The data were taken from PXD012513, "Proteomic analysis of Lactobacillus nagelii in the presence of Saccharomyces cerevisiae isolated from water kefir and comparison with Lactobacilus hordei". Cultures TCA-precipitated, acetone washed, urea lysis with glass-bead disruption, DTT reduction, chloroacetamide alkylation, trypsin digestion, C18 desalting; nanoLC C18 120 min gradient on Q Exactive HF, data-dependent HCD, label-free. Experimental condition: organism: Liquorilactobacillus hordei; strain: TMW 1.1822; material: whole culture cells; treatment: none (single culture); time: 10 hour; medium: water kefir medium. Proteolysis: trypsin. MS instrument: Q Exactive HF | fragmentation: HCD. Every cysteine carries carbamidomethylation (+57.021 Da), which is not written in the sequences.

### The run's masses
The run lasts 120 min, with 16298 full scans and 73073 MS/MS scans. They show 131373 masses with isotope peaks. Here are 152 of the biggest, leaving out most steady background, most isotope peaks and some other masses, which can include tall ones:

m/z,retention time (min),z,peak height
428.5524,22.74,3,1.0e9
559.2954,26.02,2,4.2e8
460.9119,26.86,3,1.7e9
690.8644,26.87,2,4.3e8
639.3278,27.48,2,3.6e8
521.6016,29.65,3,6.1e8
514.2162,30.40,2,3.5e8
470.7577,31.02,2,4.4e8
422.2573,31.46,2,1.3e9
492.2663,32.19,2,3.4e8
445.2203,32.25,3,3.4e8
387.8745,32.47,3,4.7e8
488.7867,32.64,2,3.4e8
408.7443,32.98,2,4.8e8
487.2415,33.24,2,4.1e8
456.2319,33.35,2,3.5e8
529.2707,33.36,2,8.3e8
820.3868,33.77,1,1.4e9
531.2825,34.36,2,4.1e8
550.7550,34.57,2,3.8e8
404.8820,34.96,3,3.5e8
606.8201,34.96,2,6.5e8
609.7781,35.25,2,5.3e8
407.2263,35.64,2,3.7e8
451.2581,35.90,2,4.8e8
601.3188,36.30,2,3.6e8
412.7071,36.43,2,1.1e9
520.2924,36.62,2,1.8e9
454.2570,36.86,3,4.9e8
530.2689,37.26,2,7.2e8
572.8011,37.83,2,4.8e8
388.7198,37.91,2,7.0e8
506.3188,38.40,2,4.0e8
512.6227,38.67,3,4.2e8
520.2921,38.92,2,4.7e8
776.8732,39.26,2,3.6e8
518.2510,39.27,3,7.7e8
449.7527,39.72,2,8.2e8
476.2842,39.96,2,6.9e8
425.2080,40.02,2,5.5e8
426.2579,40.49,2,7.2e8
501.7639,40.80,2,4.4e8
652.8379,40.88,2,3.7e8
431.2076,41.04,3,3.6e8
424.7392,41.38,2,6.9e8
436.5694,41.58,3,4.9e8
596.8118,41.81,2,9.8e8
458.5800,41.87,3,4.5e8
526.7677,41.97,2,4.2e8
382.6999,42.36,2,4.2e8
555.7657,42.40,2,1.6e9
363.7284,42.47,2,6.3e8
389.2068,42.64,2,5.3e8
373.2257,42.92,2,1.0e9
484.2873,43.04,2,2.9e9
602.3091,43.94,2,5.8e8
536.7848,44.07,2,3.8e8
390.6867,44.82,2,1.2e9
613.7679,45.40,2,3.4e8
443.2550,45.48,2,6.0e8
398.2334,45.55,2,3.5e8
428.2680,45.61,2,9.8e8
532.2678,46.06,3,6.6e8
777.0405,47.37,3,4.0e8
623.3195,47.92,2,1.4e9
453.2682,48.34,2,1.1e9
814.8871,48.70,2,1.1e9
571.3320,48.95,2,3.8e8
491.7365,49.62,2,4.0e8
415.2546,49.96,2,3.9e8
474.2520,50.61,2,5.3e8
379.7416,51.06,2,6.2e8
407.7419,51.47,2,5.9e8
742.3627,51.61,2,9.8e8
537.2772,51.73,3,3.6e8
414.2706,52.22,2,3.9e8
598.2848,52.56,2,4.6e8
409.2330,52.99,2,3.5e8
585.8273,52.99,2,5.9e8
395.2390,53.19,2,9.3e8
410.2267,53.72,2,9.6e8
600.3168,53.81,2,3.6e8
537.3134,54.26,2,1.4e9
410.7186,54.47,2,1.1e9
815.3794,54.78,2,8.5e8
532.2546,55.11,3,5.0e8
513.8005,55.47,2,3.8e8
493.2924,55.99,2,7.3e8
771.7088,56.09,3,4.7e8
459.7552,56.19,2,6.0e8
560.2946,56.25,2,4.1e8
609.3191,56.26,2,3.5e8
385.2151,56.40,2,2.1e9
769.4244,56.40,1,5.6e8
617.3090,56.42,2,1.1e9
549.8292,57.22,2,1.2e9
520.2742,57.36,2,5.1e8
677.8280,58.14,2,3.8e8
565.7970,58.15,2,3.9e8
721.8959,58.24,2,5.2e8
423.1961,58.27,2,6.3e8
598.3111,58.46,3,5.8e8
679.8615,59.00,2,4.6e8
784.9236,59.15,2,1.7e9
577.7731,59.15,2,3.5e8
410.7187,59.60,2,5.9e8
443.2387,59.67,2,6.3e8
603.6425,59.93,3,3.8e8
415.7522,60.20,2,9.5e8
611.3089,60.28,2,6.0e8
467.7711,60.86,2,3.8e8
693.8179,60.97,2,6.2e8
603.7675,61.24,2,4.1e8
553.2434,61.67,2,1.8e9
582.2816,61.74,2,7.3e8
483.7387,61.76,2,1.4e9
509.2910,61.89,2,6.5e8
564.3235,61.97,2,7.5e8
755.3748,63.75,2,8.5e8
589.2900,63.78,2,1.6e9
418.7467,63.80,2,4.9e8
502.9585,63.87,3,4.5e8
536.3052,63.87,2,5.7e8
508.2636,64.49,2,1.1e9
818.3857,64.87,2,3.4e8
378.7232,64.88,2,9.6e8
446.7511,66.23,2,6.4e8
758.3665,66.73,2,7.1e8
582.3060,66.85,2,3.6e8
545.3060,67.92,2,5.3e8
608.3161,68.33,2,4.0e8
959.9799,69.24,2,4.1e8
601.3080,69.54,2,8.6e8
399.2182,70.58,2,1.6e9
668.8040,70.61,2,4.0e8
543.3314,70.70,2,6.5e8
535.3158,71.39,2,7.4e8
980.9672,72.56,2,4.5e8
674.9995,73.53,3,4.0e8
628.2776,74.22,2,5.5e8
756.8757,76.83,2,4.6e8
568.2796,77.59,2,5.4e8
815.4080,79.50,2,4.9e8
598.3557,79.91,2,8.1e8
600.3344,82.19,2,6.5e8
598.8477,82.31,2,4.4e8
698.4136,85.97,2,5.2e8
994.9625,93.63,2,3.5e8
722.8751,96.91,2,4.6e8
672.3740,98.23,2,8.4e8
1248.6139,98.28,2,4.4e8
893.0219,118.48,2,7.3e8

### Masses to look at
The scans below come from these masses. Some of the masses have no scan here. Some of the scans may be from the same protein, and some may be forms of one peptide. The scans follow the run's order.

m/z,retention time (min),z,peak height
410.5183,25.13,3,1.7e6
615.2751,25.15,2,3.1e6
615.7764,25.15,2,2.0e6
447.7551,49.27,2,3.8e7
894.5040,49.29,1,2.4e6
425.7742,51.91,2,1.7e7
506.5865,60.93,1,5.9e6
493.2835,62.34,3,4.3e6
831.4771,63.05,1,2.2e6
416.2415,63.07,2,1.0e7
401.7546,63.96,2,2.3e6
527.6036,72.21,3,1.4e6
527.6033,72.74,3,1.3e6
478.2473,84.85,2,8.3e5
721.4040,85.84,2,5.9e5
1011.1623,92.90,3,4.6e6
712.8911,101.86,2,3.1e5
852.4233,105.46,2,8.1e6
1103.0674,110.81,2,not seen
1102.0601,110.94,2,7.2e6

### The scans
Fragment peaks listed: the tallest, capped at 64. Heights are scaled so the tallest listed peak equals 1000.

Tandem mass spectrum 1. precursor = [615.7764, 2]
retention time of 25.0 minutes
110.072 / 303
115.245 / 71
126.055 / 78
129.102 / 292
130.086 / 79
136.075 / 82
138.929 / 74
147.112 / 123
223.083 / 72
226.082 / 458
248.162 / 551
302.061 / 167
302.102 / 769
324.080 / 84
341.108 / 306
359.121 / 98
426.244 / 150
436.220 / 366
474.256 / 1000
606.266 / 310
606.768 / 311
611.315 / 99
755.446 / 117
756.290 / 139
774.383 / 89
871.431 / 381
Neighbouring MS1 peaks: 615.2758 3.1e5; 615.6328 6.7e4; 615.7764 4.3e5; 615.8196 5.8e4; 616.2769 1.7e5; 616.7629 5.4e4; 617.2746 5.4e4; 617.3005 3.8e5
Annotated peaks:
- 147.11: y1
- 248.16: y2
- 474.26: y4
- 611.32: y5
- 774.38: y6
- 871.43: y7
- 436.22: y7^2
- 359.12: b3
- 756.29: b6
- 129.10: y1-H2O
- 130.09: y1-NH3
- 226.08: b2-H2O
- 341.11: b3-H2O
- 606.27: p-H2O^2
- 606.77: p-NH3^2
- 110.07: imm H
- 136.08: imm Y
Best match: ENDPYHPETK as its M+1 isotope
Est. probability: 0.99

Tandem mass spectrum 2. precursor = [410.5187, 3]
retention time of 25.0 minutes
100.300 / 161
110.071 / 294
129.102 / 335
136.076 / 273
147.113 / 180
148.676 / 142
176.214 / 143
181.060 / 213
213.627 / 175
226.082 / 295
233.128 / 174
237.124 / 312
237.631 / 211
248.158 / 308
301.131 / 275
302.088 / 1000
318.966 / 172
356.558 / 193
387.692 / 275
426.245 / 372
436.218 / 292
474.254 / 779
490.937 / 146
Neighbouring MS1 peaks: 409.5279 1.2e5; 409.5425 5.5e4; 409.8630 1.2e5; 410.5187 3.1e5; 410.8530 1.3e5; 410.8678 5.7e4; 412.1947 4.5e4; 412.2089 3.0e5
Annotated peaks:
- 147.11: y1
- 248.16: y2
- 474.25: y4
- 237.63: y4^2
- 387.69: y6^2
- 436.22: y7^2
- 129.10: y1-H2O
- 226.08: b2-H2O
- 301.13: internal YH
- 110.07: imm H
- 136.08: imm Y
Best match: ENDPYHPETK
Est. probability: 0.99

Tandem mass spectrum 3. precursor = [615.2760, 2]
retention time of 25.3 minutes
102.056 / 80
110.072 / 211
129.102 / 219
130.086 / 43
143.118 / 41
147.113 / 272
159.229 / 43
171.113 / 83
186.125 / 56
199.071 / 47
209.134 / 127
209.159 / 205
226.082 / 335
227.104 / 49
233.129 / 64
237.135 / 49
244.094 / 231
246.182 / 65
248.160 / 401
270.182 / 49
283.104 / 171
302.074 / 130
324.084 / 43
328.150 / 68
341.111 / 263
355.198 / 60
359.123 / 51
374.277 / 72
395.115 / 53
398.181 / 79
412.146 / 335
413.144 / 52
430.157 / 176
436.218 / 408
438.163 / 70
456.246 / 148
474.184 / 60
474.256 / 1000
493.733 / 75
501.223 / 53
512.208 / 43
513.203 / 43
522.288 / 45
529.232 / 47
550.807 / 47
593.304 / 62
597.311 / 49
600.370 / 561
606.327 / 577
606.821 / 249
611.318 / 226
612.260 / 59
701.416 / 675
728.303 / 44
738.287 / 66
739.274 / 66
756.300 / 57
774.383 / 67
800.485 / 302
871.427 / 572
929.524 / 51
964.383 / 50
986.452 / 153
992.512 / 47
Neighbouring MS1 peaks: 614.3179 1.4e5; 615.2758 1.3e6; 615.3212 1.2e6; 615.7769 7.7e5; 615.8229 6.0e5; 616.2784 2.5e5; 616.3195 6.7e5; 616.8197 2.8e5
The same neutral mass as scan 2, in a different charge state and at about the same time. The peaks in common include scan 2's y1, y2, y4 and y7^2.
Annotated peaks:
- 147.11: y1
- 248.16: y2
- 474.26: y4
- 611.32: y5
- 774.38: y6
- 871.43: y7
- 436.22: y7^2
- 986.45: y8
- 493.73: y8^2
- 244.09: b2
- 359.12: b3
- 756.30: b6
- 129.10: y1-H2O
- 130.09: y1-NH3
- 456.25: y4-H2O
- 593.30: y5-H2O
- 226.08: b2-H2O
- 341.11: b3-H2O
- 438.16: b4-H2O
- 738.29: b6-H2O
- 739.27: b6-NH3
- 964.38: b8-H2O
- 102.06: a1
- 728.30: a6
- 227.10: internal PE
- 328.15: internal PET
- 398.18: internal PYH
- 110.07: imm H
Best match: ENDPYHPETK
Est. probability: 0.99
Probable second peptide in the scan: EGNEVTPEKVK/2 at m/z 615.32, with y2 246.18, y3 374.28, b4 430.16, y5 600.37, y6 701.42, y7 800.49

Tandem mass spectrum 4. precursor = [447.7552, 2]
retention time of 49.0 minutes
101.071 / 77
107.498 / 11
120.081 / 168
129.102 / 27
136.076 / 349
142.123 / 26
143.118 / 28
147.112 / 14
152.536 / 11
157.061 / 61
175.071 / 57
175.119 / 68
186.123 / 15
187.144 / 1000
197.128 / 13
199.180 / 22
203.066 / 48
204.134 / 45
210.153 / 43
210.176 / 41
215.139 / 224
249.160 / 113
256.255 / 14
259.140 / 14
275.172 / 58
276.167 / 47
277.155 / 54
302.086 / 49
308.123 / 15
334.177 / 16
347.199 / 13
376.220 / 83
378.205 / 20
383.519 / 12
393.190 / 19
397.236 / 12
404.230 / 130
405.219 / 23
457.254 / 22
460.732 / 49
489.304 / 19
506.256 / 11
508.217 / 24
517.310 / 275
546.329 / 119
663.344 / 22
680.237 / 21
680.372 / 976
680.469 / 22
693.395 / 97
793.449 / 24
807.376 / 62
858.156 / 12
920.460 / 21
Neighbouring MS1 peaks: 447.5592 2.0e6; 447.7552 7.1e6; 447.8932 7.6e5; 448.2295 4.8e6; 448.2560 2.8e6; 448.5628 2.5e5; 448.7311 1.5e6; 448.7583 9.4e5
Annotated peaks:
- 175.12: y1
- 276.17: y2
- 404.23: y3
- 517.31: y4
- 680.37: y5
- 793.45: y6
- 397.24: y6^2
- 215.14: b2
- 378.21: b3
- 259.14: y2-NH3
- 663.34: y5-NH3
- 197.13: b2-H2O
- 187.14: a2
- 249.16: internal LY-CO
- 277.16: internal LY
- 101.07: imm Q
- 136.08: imm Y
Best match: TLYLQTR
Est. probability: 0.99
Probable second peptide in the scan: SGYLLGNKDSMR/3 at m/z 447.56, with b3 308.12, y3 393.19, y4 508.22, y7 807.38, y8 920.46

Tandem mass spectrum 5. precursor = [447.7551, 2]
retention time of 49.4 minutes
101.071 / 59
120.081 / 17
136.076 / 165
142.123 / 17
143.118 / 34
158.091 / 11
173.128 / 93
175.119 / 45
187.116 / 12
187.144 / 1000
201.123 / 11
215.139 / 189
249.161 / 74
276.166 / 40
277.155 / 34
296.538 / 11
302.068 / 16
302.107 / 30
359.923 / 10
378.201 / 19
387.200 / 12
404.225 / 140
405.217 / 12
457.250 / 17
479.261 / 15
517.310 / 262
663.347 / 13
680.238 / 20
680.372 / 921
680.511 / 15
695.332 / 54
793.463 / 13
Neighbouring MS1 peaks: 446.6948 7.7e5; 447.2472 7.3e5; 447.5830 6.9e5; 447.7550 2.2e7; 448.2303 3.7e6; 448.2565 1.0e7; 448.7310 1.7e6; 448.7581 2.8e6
Same precursor as scan 4 and at about the same time. The peaks in common include that scan's b2, b3, y1, y2, y3, y4, y5 and y6.
Annotated peaks:
- 175.12: y1
- 276.17: y2
- 404.23: y3
- 517.31: y4
- 680.37: y5
- 793.46: y6
- 215.14: b2
- 378.20: b3
- 158.09: y1-NH3
- 387.20: y3-NH3
- 663.35: y5-NH3
- 187.14: a2
- 249.16: internal LY-CO
- 277.16: internal LY
- 101.07: imm Q
- 136.08: imm Y
Best match: TLYLQTR
Est. probability: 0.99

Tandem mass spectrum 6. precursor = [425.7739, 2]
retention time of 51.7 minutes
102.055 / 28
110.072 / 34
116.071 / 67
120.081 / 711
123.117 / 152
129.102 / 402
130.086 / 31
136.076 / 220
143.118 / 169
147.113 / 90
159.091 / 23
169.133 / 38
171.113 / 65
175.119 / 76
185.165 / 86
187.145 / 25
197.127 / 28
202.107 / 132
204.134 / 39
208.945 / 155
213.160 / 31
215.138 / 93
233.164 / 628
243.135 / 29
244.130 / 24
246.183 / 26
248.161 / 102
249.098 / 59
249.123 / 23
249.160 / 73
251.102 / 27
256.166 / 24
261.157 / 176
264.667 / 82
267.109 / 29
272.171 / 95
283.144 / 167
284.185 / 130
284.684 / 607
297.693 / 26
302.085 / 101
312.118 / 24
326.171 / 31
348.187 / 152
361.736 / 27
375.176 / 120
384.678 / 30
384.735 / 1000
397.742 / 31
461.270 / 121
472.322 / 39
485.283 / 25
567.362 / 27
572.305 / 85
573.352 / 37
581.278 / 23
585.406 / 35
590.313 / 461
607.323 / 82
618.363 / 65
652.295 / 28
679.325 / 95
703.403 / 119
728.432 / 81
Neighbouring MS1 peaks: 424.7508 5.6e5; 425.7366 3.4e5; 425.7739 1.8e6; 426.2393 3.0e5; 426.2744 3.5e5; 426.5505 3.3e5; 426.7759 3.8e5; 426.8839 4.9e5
Annotated peaks: no ion series assigned
Best match: no confident match

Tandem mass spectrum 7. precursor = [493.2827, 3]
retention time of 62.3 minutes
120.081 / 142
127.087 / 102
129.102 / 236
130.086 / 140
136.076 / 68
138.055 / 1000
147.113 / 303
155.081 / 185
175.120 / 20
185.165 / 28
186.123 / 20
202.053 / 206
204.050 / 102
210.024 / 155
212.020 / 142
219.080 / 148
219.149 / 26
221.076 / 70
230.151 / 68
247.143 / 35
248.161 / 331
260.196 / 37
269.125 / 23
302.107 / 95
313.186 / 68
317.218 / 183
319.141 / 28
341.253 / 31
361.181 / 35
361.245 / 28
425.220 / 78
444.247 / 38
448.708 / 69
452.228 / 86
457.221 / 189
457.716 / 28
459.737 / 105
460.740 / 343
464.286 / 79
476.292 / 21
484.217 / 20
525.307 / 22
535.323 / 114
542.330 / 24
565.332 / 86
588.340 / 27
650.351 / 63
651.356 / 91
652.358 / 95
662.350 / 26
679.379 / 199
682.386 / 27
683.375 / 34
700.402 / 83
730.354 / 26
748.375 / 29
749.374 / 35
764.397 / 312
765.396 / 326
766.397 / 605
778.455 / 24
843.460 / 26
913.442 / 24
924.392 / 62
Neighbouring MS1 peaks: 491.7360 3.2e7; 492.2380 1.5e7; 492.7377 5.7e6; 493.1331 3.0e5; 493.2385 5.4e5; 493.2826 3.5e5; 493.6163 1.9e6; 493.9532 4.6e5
Annotated peaks:
- 147.11: y1
- 248.16: y2
- 361.25: y3
- 565.33: y5
- 679.38: y6
- 341.25: b3
- 542.33: b5
- 700.40: b7
- 129.10: y1-H2O
- 130.09: y1-NH3
- 230.15: y2-H2O
- 662.35: y6-NH3
- 525.31: b5-NH3
- 313.19: b6-H2O^2
- 682.39: b7-H2O
- 683.38: b7-NH3
- 319.14: internal NGF
- 120.08: imm F
Best match: KLVSNTGVNGFLTK
Est. probability: 0.99
Probable second peptide in the scan: AM[Oxidation]NDAFGIK/2 at m/z 491.74, with b2 219.08, y2 260.20, y3 317.22, y4 464.29, y5 535.32, y6 650.35, y7 764.40

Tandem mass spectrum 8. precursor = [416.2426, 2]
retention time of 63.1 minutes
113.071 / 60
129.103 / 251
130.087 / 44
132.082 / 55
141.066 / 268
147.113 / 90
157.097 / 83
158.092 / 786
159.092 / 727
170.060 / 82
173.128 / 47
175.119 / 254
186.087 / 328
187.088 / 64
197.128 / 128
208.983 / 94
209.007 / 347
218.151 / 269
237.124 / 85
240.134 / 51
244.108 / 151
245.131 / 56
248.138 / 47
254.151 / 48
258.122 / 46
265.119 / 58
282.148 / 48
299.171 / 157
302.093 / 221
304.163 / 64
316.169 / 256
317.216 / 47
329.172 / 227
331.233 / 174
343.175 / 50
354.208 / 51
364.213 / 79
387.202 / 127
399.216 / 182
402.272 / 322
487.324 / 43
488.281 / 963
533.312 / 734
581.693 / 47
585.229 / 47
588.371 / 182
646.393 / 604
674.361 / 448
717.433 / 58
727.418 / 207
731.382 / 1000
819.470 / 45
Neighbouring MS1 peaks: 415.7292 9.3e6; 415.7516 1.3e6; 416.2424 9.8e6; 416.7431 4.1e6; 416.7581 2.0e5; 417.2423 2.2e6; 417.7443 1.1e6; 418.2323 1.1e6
Annotated peaks:
- 147.11: y1
- 218.15: y2
- 331.23: y3
- 402.27: y4
- 533.31: y5
- 646.39: y6
- 717.43: y7
- 186.09: b2
- 299.17: b3
- 129.10: y1-H2O
- 130.09: y1-NH3
- 282.15: b3-NH3
- 158.09: a2
- 316.17: internal ALM
- 187.09: b2 13C
Best match: NALMALAK
Est. probability: 0.99
Probable second peptide in the scan: VGWALER/2 at m/z 415.73, with b2 157.10, y1 175.12, y2 304.16, b3 343.18, y4 488.28, y5 674.36, y6 731.38

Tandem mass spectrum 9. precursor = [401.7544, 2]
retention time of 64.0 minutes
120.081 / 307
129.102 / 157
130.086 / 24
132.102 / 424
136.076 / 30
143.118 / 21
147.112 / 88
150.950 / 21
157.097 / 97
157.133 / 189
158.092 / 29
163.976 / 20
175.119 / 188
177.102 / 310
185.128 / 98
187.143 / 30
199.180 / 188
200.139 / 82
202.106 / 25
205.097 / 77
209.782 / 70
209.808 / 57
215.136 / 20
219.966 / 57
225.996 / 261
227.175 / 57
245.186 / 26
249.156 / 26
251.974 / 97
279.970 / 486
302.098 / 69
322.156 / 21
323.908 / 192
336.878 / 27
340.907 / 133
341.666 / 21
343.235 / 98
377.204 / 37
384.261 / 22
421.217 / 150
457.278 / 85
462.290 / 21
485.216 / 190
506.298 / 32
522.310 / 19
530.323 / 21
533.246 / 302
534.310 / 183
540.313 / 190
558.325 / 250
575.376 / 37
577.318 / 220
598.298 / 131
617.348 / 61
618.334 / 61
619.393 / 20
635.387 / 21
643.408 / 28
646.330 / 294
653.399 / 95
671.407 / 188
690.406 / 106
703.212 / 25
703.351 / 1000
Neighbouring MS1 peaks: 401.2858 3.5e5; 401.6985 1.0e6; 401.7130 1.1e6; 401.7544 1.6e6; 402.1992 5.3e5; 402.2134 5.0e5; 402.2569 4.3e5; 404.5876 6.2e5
Annotated peaks:
- 132.10: y1
- 245.19: y2
- 457.28: b5
- 558.33: b6
- 671.41: b7
- 227.18: y2-H2O
- 540.31: b6-H2O
- 653.40: b7-H2O
Best match: KSLGATII
Est. probability: 0.45
Competing matches: KSLGATLI (confidence 0.45)

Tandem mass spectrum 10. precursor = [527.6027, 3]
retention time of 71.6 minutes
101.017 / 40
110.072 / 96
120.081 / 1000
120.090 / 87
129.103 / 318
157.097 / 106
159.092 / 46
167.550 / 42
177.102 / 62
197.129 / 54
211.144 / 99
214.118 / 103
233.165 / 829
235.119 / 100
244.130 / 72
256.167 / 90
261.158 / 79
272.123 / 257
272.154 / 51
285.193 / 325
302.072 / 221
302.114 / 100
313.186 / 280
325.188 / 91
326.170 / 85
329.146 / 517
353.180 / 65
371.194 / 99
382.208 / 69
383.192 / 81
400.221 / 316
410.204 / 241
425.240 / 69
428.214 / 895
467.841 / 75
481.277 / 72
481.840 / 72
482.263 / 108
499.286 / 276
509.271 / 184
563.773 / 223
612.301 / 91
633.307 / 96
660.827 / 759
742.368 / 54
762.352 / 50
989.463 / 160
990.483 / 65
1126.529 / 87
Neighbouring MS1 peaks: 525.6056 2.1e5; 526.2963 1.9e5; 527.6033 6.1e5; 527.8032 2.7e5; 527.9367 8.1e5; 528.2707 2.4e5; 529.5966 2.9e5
Annotated peaks:
- 633.31: y5
- 762.35: y6
- 989.46: y8
- 1126.53: y9
- 563.77: y9^2
- 612.30: y10^2
- 660.83: y11^2
- 261.16: b2
- 233.17: a2
- 110.07: imm H
- 120.08: imm F
- 159.09: imm W
Best match: LFPPHNLENTWGR
Est. probability: 0.99

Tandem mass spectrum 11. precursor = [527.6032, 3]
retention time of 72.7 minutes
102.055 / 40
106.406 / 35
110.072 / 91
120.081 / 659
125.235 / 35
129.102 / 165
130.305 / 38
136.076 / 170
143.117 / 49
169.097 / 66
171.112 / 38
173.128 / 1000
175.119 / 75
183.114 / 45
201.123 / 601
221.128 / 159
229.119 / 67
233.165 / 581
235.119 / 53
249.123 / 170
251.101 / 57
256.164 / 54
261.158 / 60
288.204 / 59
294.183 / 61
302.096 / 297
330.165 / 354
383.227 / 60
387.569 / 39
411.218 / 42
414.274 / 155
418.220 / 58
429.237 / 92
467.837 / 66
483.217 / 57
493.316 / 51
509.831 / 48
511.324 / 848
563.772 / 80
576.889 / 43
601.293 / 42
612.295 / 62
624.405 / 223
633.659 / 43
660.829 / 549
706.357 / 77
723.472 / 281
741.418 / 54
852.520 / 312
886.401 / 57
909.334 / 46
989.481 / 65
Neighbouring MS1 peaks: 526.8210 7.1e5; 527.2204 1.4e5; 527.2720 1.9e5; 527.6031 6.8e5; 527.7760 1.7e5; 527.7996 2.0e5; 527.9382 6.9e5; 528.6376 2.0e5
Same precursor as scan 10. Shared peaks include scan 10's b2, y8, y9^2, y10^2 and y11^2.
Annotated peaks:
- 175.12: y1
- 418.22: y3
- 989.48: y8
- 563.77: y9^2
- 612.30: y10^2
- 660.83: y11^2
- 261.16: b2
- 706.36: b6
- 233.17: a2
- 102.06: imm E
- 110.07: imm H
- 120.08: imm F
Best match: LFPPHNLENTWGR
Est. probability: 0.99

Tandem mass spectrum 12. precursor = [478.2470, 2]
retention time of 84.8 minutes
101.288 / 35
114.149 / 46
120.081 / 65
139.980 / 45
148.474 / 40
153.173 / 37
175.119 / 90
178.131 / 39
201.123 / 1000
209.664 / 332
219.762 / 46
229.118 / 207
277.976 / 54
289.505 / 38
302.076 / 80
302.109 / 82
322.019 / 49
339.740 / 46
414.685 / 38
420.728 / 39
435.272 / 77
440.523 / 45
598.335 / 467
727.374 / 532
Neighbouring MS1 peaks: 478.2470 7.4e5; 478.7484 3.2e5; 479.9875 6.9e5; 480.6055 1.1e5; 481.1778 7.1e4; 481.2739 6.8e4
Annotated peaks:
- 175.12: y1
- 435.27: y3
- 598.34: y4
- 727.37: y5
- 420.73: y6^2
- 229.12: b2
- 201.12: a2
- 120.08: imm F
Best match: DLEYFIR
Est. probability: 0.99

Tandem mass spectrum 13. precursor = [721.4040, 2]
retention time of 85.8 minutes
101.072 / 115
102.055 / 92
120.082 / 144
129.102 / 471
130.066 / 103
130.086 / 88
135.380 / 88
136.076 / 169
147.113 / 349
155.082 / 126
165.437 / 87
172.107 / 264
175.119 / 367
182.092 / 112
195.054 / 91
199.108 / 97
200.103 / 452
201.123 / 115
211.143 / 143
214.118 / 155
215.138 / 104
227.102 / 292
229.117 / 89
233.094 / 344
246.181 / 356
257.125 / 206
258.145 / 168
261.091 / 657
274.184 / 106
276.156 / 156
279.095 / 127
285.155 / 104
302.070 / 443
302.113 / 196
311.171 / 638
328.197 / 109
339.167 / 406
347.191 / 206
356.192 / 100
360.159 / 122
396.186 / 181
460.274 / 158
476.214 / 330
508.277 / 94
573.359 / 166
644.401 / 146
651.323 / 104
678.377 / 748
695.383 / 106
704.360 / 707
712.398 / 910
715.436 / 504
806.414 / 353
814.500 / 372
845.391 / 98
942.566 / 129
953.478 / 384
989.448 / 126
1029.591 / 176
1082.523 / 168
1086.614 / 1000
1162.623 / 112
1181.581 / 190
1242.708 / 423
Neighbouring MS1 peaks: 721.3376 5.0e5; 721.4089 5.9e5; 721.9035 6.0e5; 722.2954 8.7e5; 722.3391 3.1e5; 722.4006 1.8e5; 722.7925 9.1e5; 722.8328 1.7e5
Annotated peaks:
- 147.11: y1
- 276.16: y2
- 347.19: y3
- 460.27: y4
- 573.36: y5
- 644.40: y6
- 715.44: y7
- 814.50: y8
- 942.57: y9
- 1029.59: y10
- 1086.61: y11
- 1242.71: y13
- 200.10: b2
- 257.13: b3
- 356.19: b4
- 129.10: y1-H2O
- 130.09: y1-NH3
- 258.15: y2-H2O
- 182.09: b2-H2O
- 339.17: b4-NH3
- 396.19: b5-NH3
- 101.07: a1
- 172.11: a2
- 328.20: a4
- 712.40: p-H2O^2
- 214.12: internal GVG
- 285.16: internal AGVG
- 102.06: imm E
Best match: QAGVGSQVAALIAEK
Est. probability: 0.99

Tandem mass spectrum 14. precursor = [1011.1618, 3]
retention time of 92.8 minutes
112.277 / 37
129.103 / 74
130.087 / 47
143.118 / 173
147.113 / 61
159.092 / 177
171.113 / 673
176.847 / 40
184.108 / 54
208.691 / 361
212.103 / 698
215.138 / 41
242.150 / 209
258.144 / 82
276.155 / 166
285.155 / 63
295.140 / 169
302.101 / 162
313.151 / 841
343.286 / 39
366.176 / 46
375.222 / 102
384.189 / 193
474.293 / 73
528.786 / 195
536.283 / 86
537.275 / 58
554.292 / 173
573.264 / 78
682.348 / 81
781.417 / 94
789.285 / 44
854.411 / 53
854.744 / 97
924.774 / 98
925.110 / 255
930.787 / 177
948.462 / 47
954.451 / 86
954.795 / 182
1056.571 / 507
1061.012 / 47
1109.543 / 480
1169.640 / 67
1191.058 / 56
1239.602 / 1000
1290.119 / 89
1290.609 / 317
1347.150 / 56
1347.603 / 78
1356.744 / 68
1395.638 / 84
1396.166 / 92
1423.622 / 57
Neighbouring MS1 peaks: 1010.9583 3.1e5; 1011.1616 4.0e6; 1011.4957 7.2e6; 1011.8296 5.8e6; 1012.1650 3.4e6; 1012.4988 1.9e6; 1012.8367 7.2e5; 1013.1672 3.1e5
Annotated peaks:
- 147.11: y1
- 276.16: y2
- 375.22: y3
- 474.29: y4
- 1056.57: y9
- 528.79: y9^2
- 1169.64: y10
- 1061.01: y18^2
- 1109.54: y19^2
- 1191.06: y20^2
- 1239.60: y21^2
- 1290.12: y22^2
- 1347.15: y23^2
- 171.11: b2
- 242.15: b3
- 554.29: b6
- 129.10: y1-H2O
- 130.09: y1-NH3
- 258.14: y2-H2O
- 536.28: b6-H2O
- 537.28: b6-NH3
- 143.12: a2
- 184.11: internal PN-CO
- 212.10: internal PN
- 295.14: internal PNT-H2O
- 313.15: internal PNT
- 384.19: internal APNT
- 573.26: internal PNTPY
- 682.35: internal PNKQDV
- 159.09: imm W
Best match: VAAPNTPYPFSEAESDWLPNKQDVVEK
Est. probability: 0.99

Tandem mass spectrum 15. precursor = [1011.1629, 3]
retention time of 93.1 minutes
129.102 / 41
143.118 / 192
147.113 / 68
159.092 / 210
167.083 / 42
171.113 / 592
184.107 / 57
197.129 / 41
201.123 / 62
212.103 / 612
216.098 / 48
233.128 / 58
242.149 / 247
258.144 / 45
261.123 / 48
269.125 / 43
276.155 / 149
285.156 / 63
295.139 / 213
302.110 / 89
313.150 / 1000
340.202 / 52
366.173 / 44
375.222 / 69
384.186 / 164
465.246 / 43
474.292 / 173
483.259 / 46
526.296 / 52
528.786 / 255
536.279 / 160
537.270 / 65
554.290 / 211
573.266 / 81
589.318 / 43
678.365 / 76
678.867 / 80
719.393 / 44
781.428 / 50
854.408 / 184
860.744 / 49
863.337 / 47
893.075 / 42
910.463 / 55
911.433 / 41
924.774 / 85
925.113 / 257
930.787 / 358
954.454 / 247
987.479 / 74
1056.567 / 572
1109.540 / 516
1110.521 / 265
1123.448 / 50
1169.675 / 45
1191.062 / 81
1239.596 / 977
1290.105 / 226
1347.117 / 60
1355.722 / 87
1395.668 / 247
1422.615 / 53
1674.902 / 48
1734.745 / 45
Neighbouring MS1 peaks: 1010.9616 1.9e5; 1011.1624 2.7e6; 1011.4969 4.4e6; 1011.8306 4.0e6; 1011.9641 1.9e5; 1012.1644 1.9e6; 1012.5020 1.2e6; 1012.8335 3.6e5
The same precursor as scan 14 and at about the same time. Recurring here: that scan's y3, y4, y9, y9^2, y19^2, y20^2, y21^2 and y22^2.
Annotated peaks:
- 147.11: y1
- 276.16: y2
- 375.22: y3
- 474.29: y4
- 589.32: y5
- 1056.57: y9
- 528.79: y9^2
- 1355.72: y11
- 678.37: y11^2
- 987.48: y17^2
- 1109.54: y19^2
- 1191.06: y20^2
- 1239.60: y21^2
- 1290.11: y22^2
- 1347.12: y23^2
- 1395.67: y24^2
- 954.45: y25^3
- 171.11: b2
- 242.15: b3
- 554.29: b6
- 129.10: y1-H2O
- 258.14: y2-H2O
- 536.28: b6-H2O
- 537.27: b6-NH3
- 143.12: a2
- 526.30: a6
- 184.11: internal PN-CO
- 212.10: internal PN
- 216.10: internal NT
- 233.13: internal PY-CO
- 261.12: internal PY
- 295.14: internal PNT-H2O
- 313.15: internal PNT
- 384.19: internal APNT
- 573.27: internal PNTPY
- 159.09: imm W
- 678.87: y11^2 13C
Best match: VAAPNTPYPFSEAESDWLPNKQDVVEK
Est. probability: 0.99

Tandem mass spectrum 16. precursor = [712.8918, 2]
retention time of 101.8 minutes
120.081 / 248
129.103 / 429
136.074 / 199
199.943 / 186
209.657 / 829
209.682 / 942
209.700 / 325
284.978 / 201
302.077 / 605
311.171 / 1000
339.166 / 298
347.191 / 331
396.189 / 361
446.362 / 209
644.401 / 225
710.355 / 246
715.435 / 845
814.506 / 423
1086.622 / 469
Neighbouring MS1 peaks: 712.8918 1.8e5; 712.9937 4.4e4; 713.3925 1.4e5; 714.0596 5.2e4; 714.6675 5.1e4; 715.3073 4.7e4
Compared with scan 13, the neutral mass is about 17.02 Da lighter. The peaks in common include that scan's y3, y6, y7, y8 and y11. Moved by the same mass: scan 13's b4 to 339.17.
Annotated peaks:
- 347.19: y3
- 644.40: y6
- 715.44: y7
- 814.51: y8
- 1086.62: y11
- 339.17: b4
- 396.19: b5
- 710.36: b8
- 129.10: y1-H2O
- 311.17: a4
Best match: [Gln->pyro-Glu]-QAGVGSQVAALIAEK
Est. probability: 0.90

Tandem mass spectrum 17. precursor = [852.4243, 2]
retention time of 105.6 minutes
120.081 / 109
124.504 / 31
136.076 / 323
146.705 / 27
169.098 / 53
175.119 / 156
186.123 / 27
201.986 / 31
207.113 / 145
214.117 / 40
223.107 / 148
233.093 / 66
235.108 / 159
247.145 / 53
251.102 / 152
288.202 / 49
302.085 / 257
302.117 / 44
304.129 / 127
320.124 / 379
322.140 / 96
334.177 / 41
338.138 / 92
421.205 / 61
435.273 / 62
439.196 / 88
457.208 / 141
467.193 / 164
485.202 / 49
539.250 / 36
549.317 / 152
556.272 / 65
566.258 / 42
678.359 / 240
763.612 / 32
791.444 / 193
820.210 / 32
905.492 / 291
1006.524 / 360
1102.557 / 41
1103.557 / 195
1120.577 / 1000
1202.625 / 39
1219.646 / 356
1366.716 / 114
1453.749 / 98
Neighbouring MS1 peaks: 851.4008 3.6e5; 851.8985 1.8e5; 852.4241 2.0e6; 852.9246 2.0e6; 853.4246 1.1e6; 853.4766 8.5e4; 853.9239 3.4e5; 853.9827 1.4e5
Annotated peaks:
- 175.12: y1
- 288.20: y2
- 435.27: y3
- 549.32: y4
- 678.36: y5
- 791.44: y6
- 905.49: y7
- 1006.52: y8
- 1120.58: y9
- 1219.65: y10
- 1366.72: y11
- 1453.75: y12
- 251.10: b2
- 338.14: b3
- 485.20: b4
- 1102.56: y9-H2O
- 1103.56: y9-NH3
- 1202.63: y10-NH3
- 233.09: b2-H2O
- 320.12: b3-H2O
- 467.19: b4-H2O
- 566.26: b5-H2O
- 223.11: a2
- 457.21: a4
- 186.12: internal VN-CO
- 207.11: internal SF-CO
- 214.12: internal VN
- 235.11: internal SF
- 247.15: internal FV
- 304.13: internal SSF-H2O
- 322.14: internal SSF
- 334.18: internal SFV
- 120.08: imm F
- 136.08: imm Y
Best match: YSSFVNTNLENFLR
Est. probability: 0.99

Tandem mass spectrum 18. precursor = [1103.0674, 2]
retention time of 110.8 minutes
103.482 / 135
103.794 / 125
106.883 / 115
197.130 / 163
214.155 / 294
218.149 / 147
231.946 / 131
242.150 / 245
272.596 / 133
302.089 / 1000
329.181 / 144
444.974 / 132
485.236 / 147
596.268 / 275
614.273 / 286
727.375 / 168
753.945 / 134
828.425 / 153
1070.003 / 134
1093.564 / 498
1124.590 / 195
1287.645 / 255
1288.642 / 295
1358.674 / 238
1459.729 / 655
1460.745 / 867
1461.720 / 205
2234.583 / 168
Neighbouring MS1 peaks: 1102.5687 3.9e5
Annotated peaks:
- 218.15: y2
- 1124.59: y10
- 1287.65: y11
- 1358.67: y12
- 1459.73: y13
- 242.15: b2
- 329.18: b3
- 614.27: b6-NH3
- 214.16: a2
- 1288.64: y11 13C
Best match: QLSSNTITAYTEYLSALEAK as its M+2 isotope
Est. probability: 0.90

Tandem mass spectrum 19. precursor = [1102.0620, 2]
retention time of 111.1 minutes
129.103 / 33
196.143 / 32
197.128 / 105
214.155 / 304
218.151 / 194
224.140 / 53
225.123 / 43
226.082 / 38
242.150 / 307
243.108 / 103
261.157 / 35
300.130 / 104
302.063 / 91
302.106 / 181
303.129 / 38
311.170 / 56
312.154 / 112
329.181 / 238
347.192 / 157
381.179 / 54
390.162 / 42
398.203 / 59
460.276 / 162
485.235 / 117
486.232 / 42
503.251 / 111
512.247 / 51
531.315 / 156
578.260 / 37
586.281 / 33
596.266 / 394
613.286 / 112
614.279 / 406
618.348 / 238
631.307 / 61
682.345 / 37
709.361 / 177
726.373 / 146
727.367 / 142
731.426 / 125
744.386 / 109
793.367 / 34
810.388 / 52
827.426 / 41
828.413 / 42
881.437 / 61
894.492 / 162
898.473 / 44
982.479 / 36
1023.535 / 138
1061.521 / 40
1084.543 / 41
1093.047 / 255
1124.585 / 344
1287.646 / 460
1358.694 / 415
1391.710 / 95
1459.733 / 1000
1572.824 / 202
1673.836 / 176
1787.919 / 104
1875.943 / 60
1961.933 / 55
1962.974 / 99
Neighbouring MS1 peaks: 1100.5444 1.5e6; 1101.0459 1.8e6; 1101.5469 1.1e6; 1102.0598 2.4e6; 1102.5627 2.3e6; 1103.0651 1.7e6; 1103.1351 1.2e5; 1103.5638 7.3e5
Annotated peaks:
- 218.15: y2
- 347.19: y3
- 460.28: y4
- 531.32: y5
- 618.35: y6
- 731.43: y7
- 894.49: y8
- 1023.54: y9
- 1124.59: y10
- 1287.65: y11
- 1358.69: y12
- 1459.73: y13
- 1572.82: y14
- 1673.84: y15
- 1787.92: y16
- 242.15: b2
- 329.18: b3
- 631.31: b6
- 744.39: b7
- 129.10: y1-H2O
- 224.14: b2-H2O
- 225.12: b2-NH3
- 311.17: b3-H2O
- 312.15: b3-NH3
- 398.20: b4-H2O
- 512.25: b5-H2O
- 613.29: b6-H2O
- 614.28: b6-NH3
- 726.37: b7-H2O
- 727.37: b7-NH3
- 827.43: b8-H2O
- 828.41: b8-NH3
- 898.47: b9-H2O
- 1061.52: b10-H2O
- 214.16: a2
- 1093.05: p-H2O^2
- 303.13: internal SNT
- 390.16: internal SSNT
Best match: QLSSNTITAYTEYLSALEAK
Est. probability: 0.99

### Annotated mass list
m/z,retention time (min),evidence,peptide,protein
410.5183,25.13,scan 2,ENDPYHPETK,Isochorismatase (A0A3Q8CJK7)
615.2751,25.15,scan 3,ENDPYHPETK,Isochorismatase (A0A3Q8CJK7)
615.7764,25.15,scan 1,ENDPYHPETK as its M+1 isotope,Isochorismatase (A0A3Q8CJK7)
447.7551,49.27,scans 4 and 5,TLYLQTR,BAX inhibitor (BI)-1/YccA family protein (A0A3Q8CXU4)
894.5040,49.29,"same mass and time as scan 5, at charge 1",TLYLQTR,BAX inhibitor (BI)-1/YccA family protein (A0A3Q8CXU4)
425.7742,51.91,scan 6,not assigned,-
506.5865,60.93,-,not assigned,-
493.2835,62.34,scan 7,KLVSNTGVNGFLTK,BAX inhibitor (BI)-1/YccA family protein (A0A3Q8CXU4)
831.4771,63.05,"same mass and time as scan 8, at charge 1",NALMALAK,Uncharacterized protein (A0A3S6QS89)
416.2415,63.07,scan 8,NALMALAK,Uncharacterized protein (A0A3S6QS89)
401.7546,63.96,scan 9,KSLGATII (I or L uncertain),Isochorismatase (A0A3Q8CJK7)
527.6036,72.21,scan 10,LFPPHNLENTWGR,Isochorismatase (A0A3Q8CJK7)
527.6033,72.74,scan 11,LFPPHNLENTWGR,Isochorismatase (A0A3Q8CJK7)
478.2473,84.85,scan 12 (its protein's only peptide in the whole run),DLEYFIR,LysR family transcriptional regulator (A0A3Q8CB01) (rests on one peptide)
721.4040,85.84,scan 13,QAGVGSQVAALIAEK,Alpha-ketoacid dehydrogenase subunit beta (A0A3S6QLL6)
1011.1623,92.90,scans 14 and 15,VAAPNTPYPFSEAESDWLPNKQDVVEK,Alpha-ketoacid dehydrogenase subunit beta (A0A3S6QLL6)
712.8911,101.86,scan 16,[Gln->pyro-Glu]-QAGVGSQVAALIAEK,Alpha-ketoacid dehydrogenase subunit beta (A0A3S6QLL6)
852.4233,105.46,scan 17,YSSFVNTNLENFLR,Isochorismatase (A0A3Q8CJK7)
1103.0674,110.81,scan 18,QLSSNTITAYTEYLSALEAK as its M+2 isotope,Uncharacterized protein (A0A3S6QS89)
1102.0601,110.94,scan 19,QLSSNTITAYTEYLSALEAK,Uncharacterized protein (A0A3S6QS89)

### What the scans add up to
- Scans 1, 2, 3, 9, 10, 11 and 17: 4 peptides of Isochorismatase (BSQ49_01535, A0A3Q8CJK7, Liquorilactobacillus hordei). These scans cover residues 57-79, 106-119 and 175-182 of its 182 residues.
- Scans 4, 5 and 7: 2 peptides of BAX inhibitor (BI)-1/YccA family protein (BSQ49_07930, A0A3Q8CXU4, Liquorilactobacillus hordei). These scans cover residues 6-19 and 188-194 of its 231 residues.
- Scans 8, 18 and 19: 2 peptides of Uncharacterized protein (BSQ49_11815, A0A3S6QS89, Liquorilactobacillus hordei). These scans cover residues 57-64 and 86-105 of its 116 residues.
- Scans 13, 14, 15 and 16: 2 peptides of Alpha-ketoacid dehydrogenase subunit beta (BSQ49_00270, A0A3S6QLL6, Liquorilactobacillus hordei). These scans cover residues 266-280 and 292-318 of its 325 residues.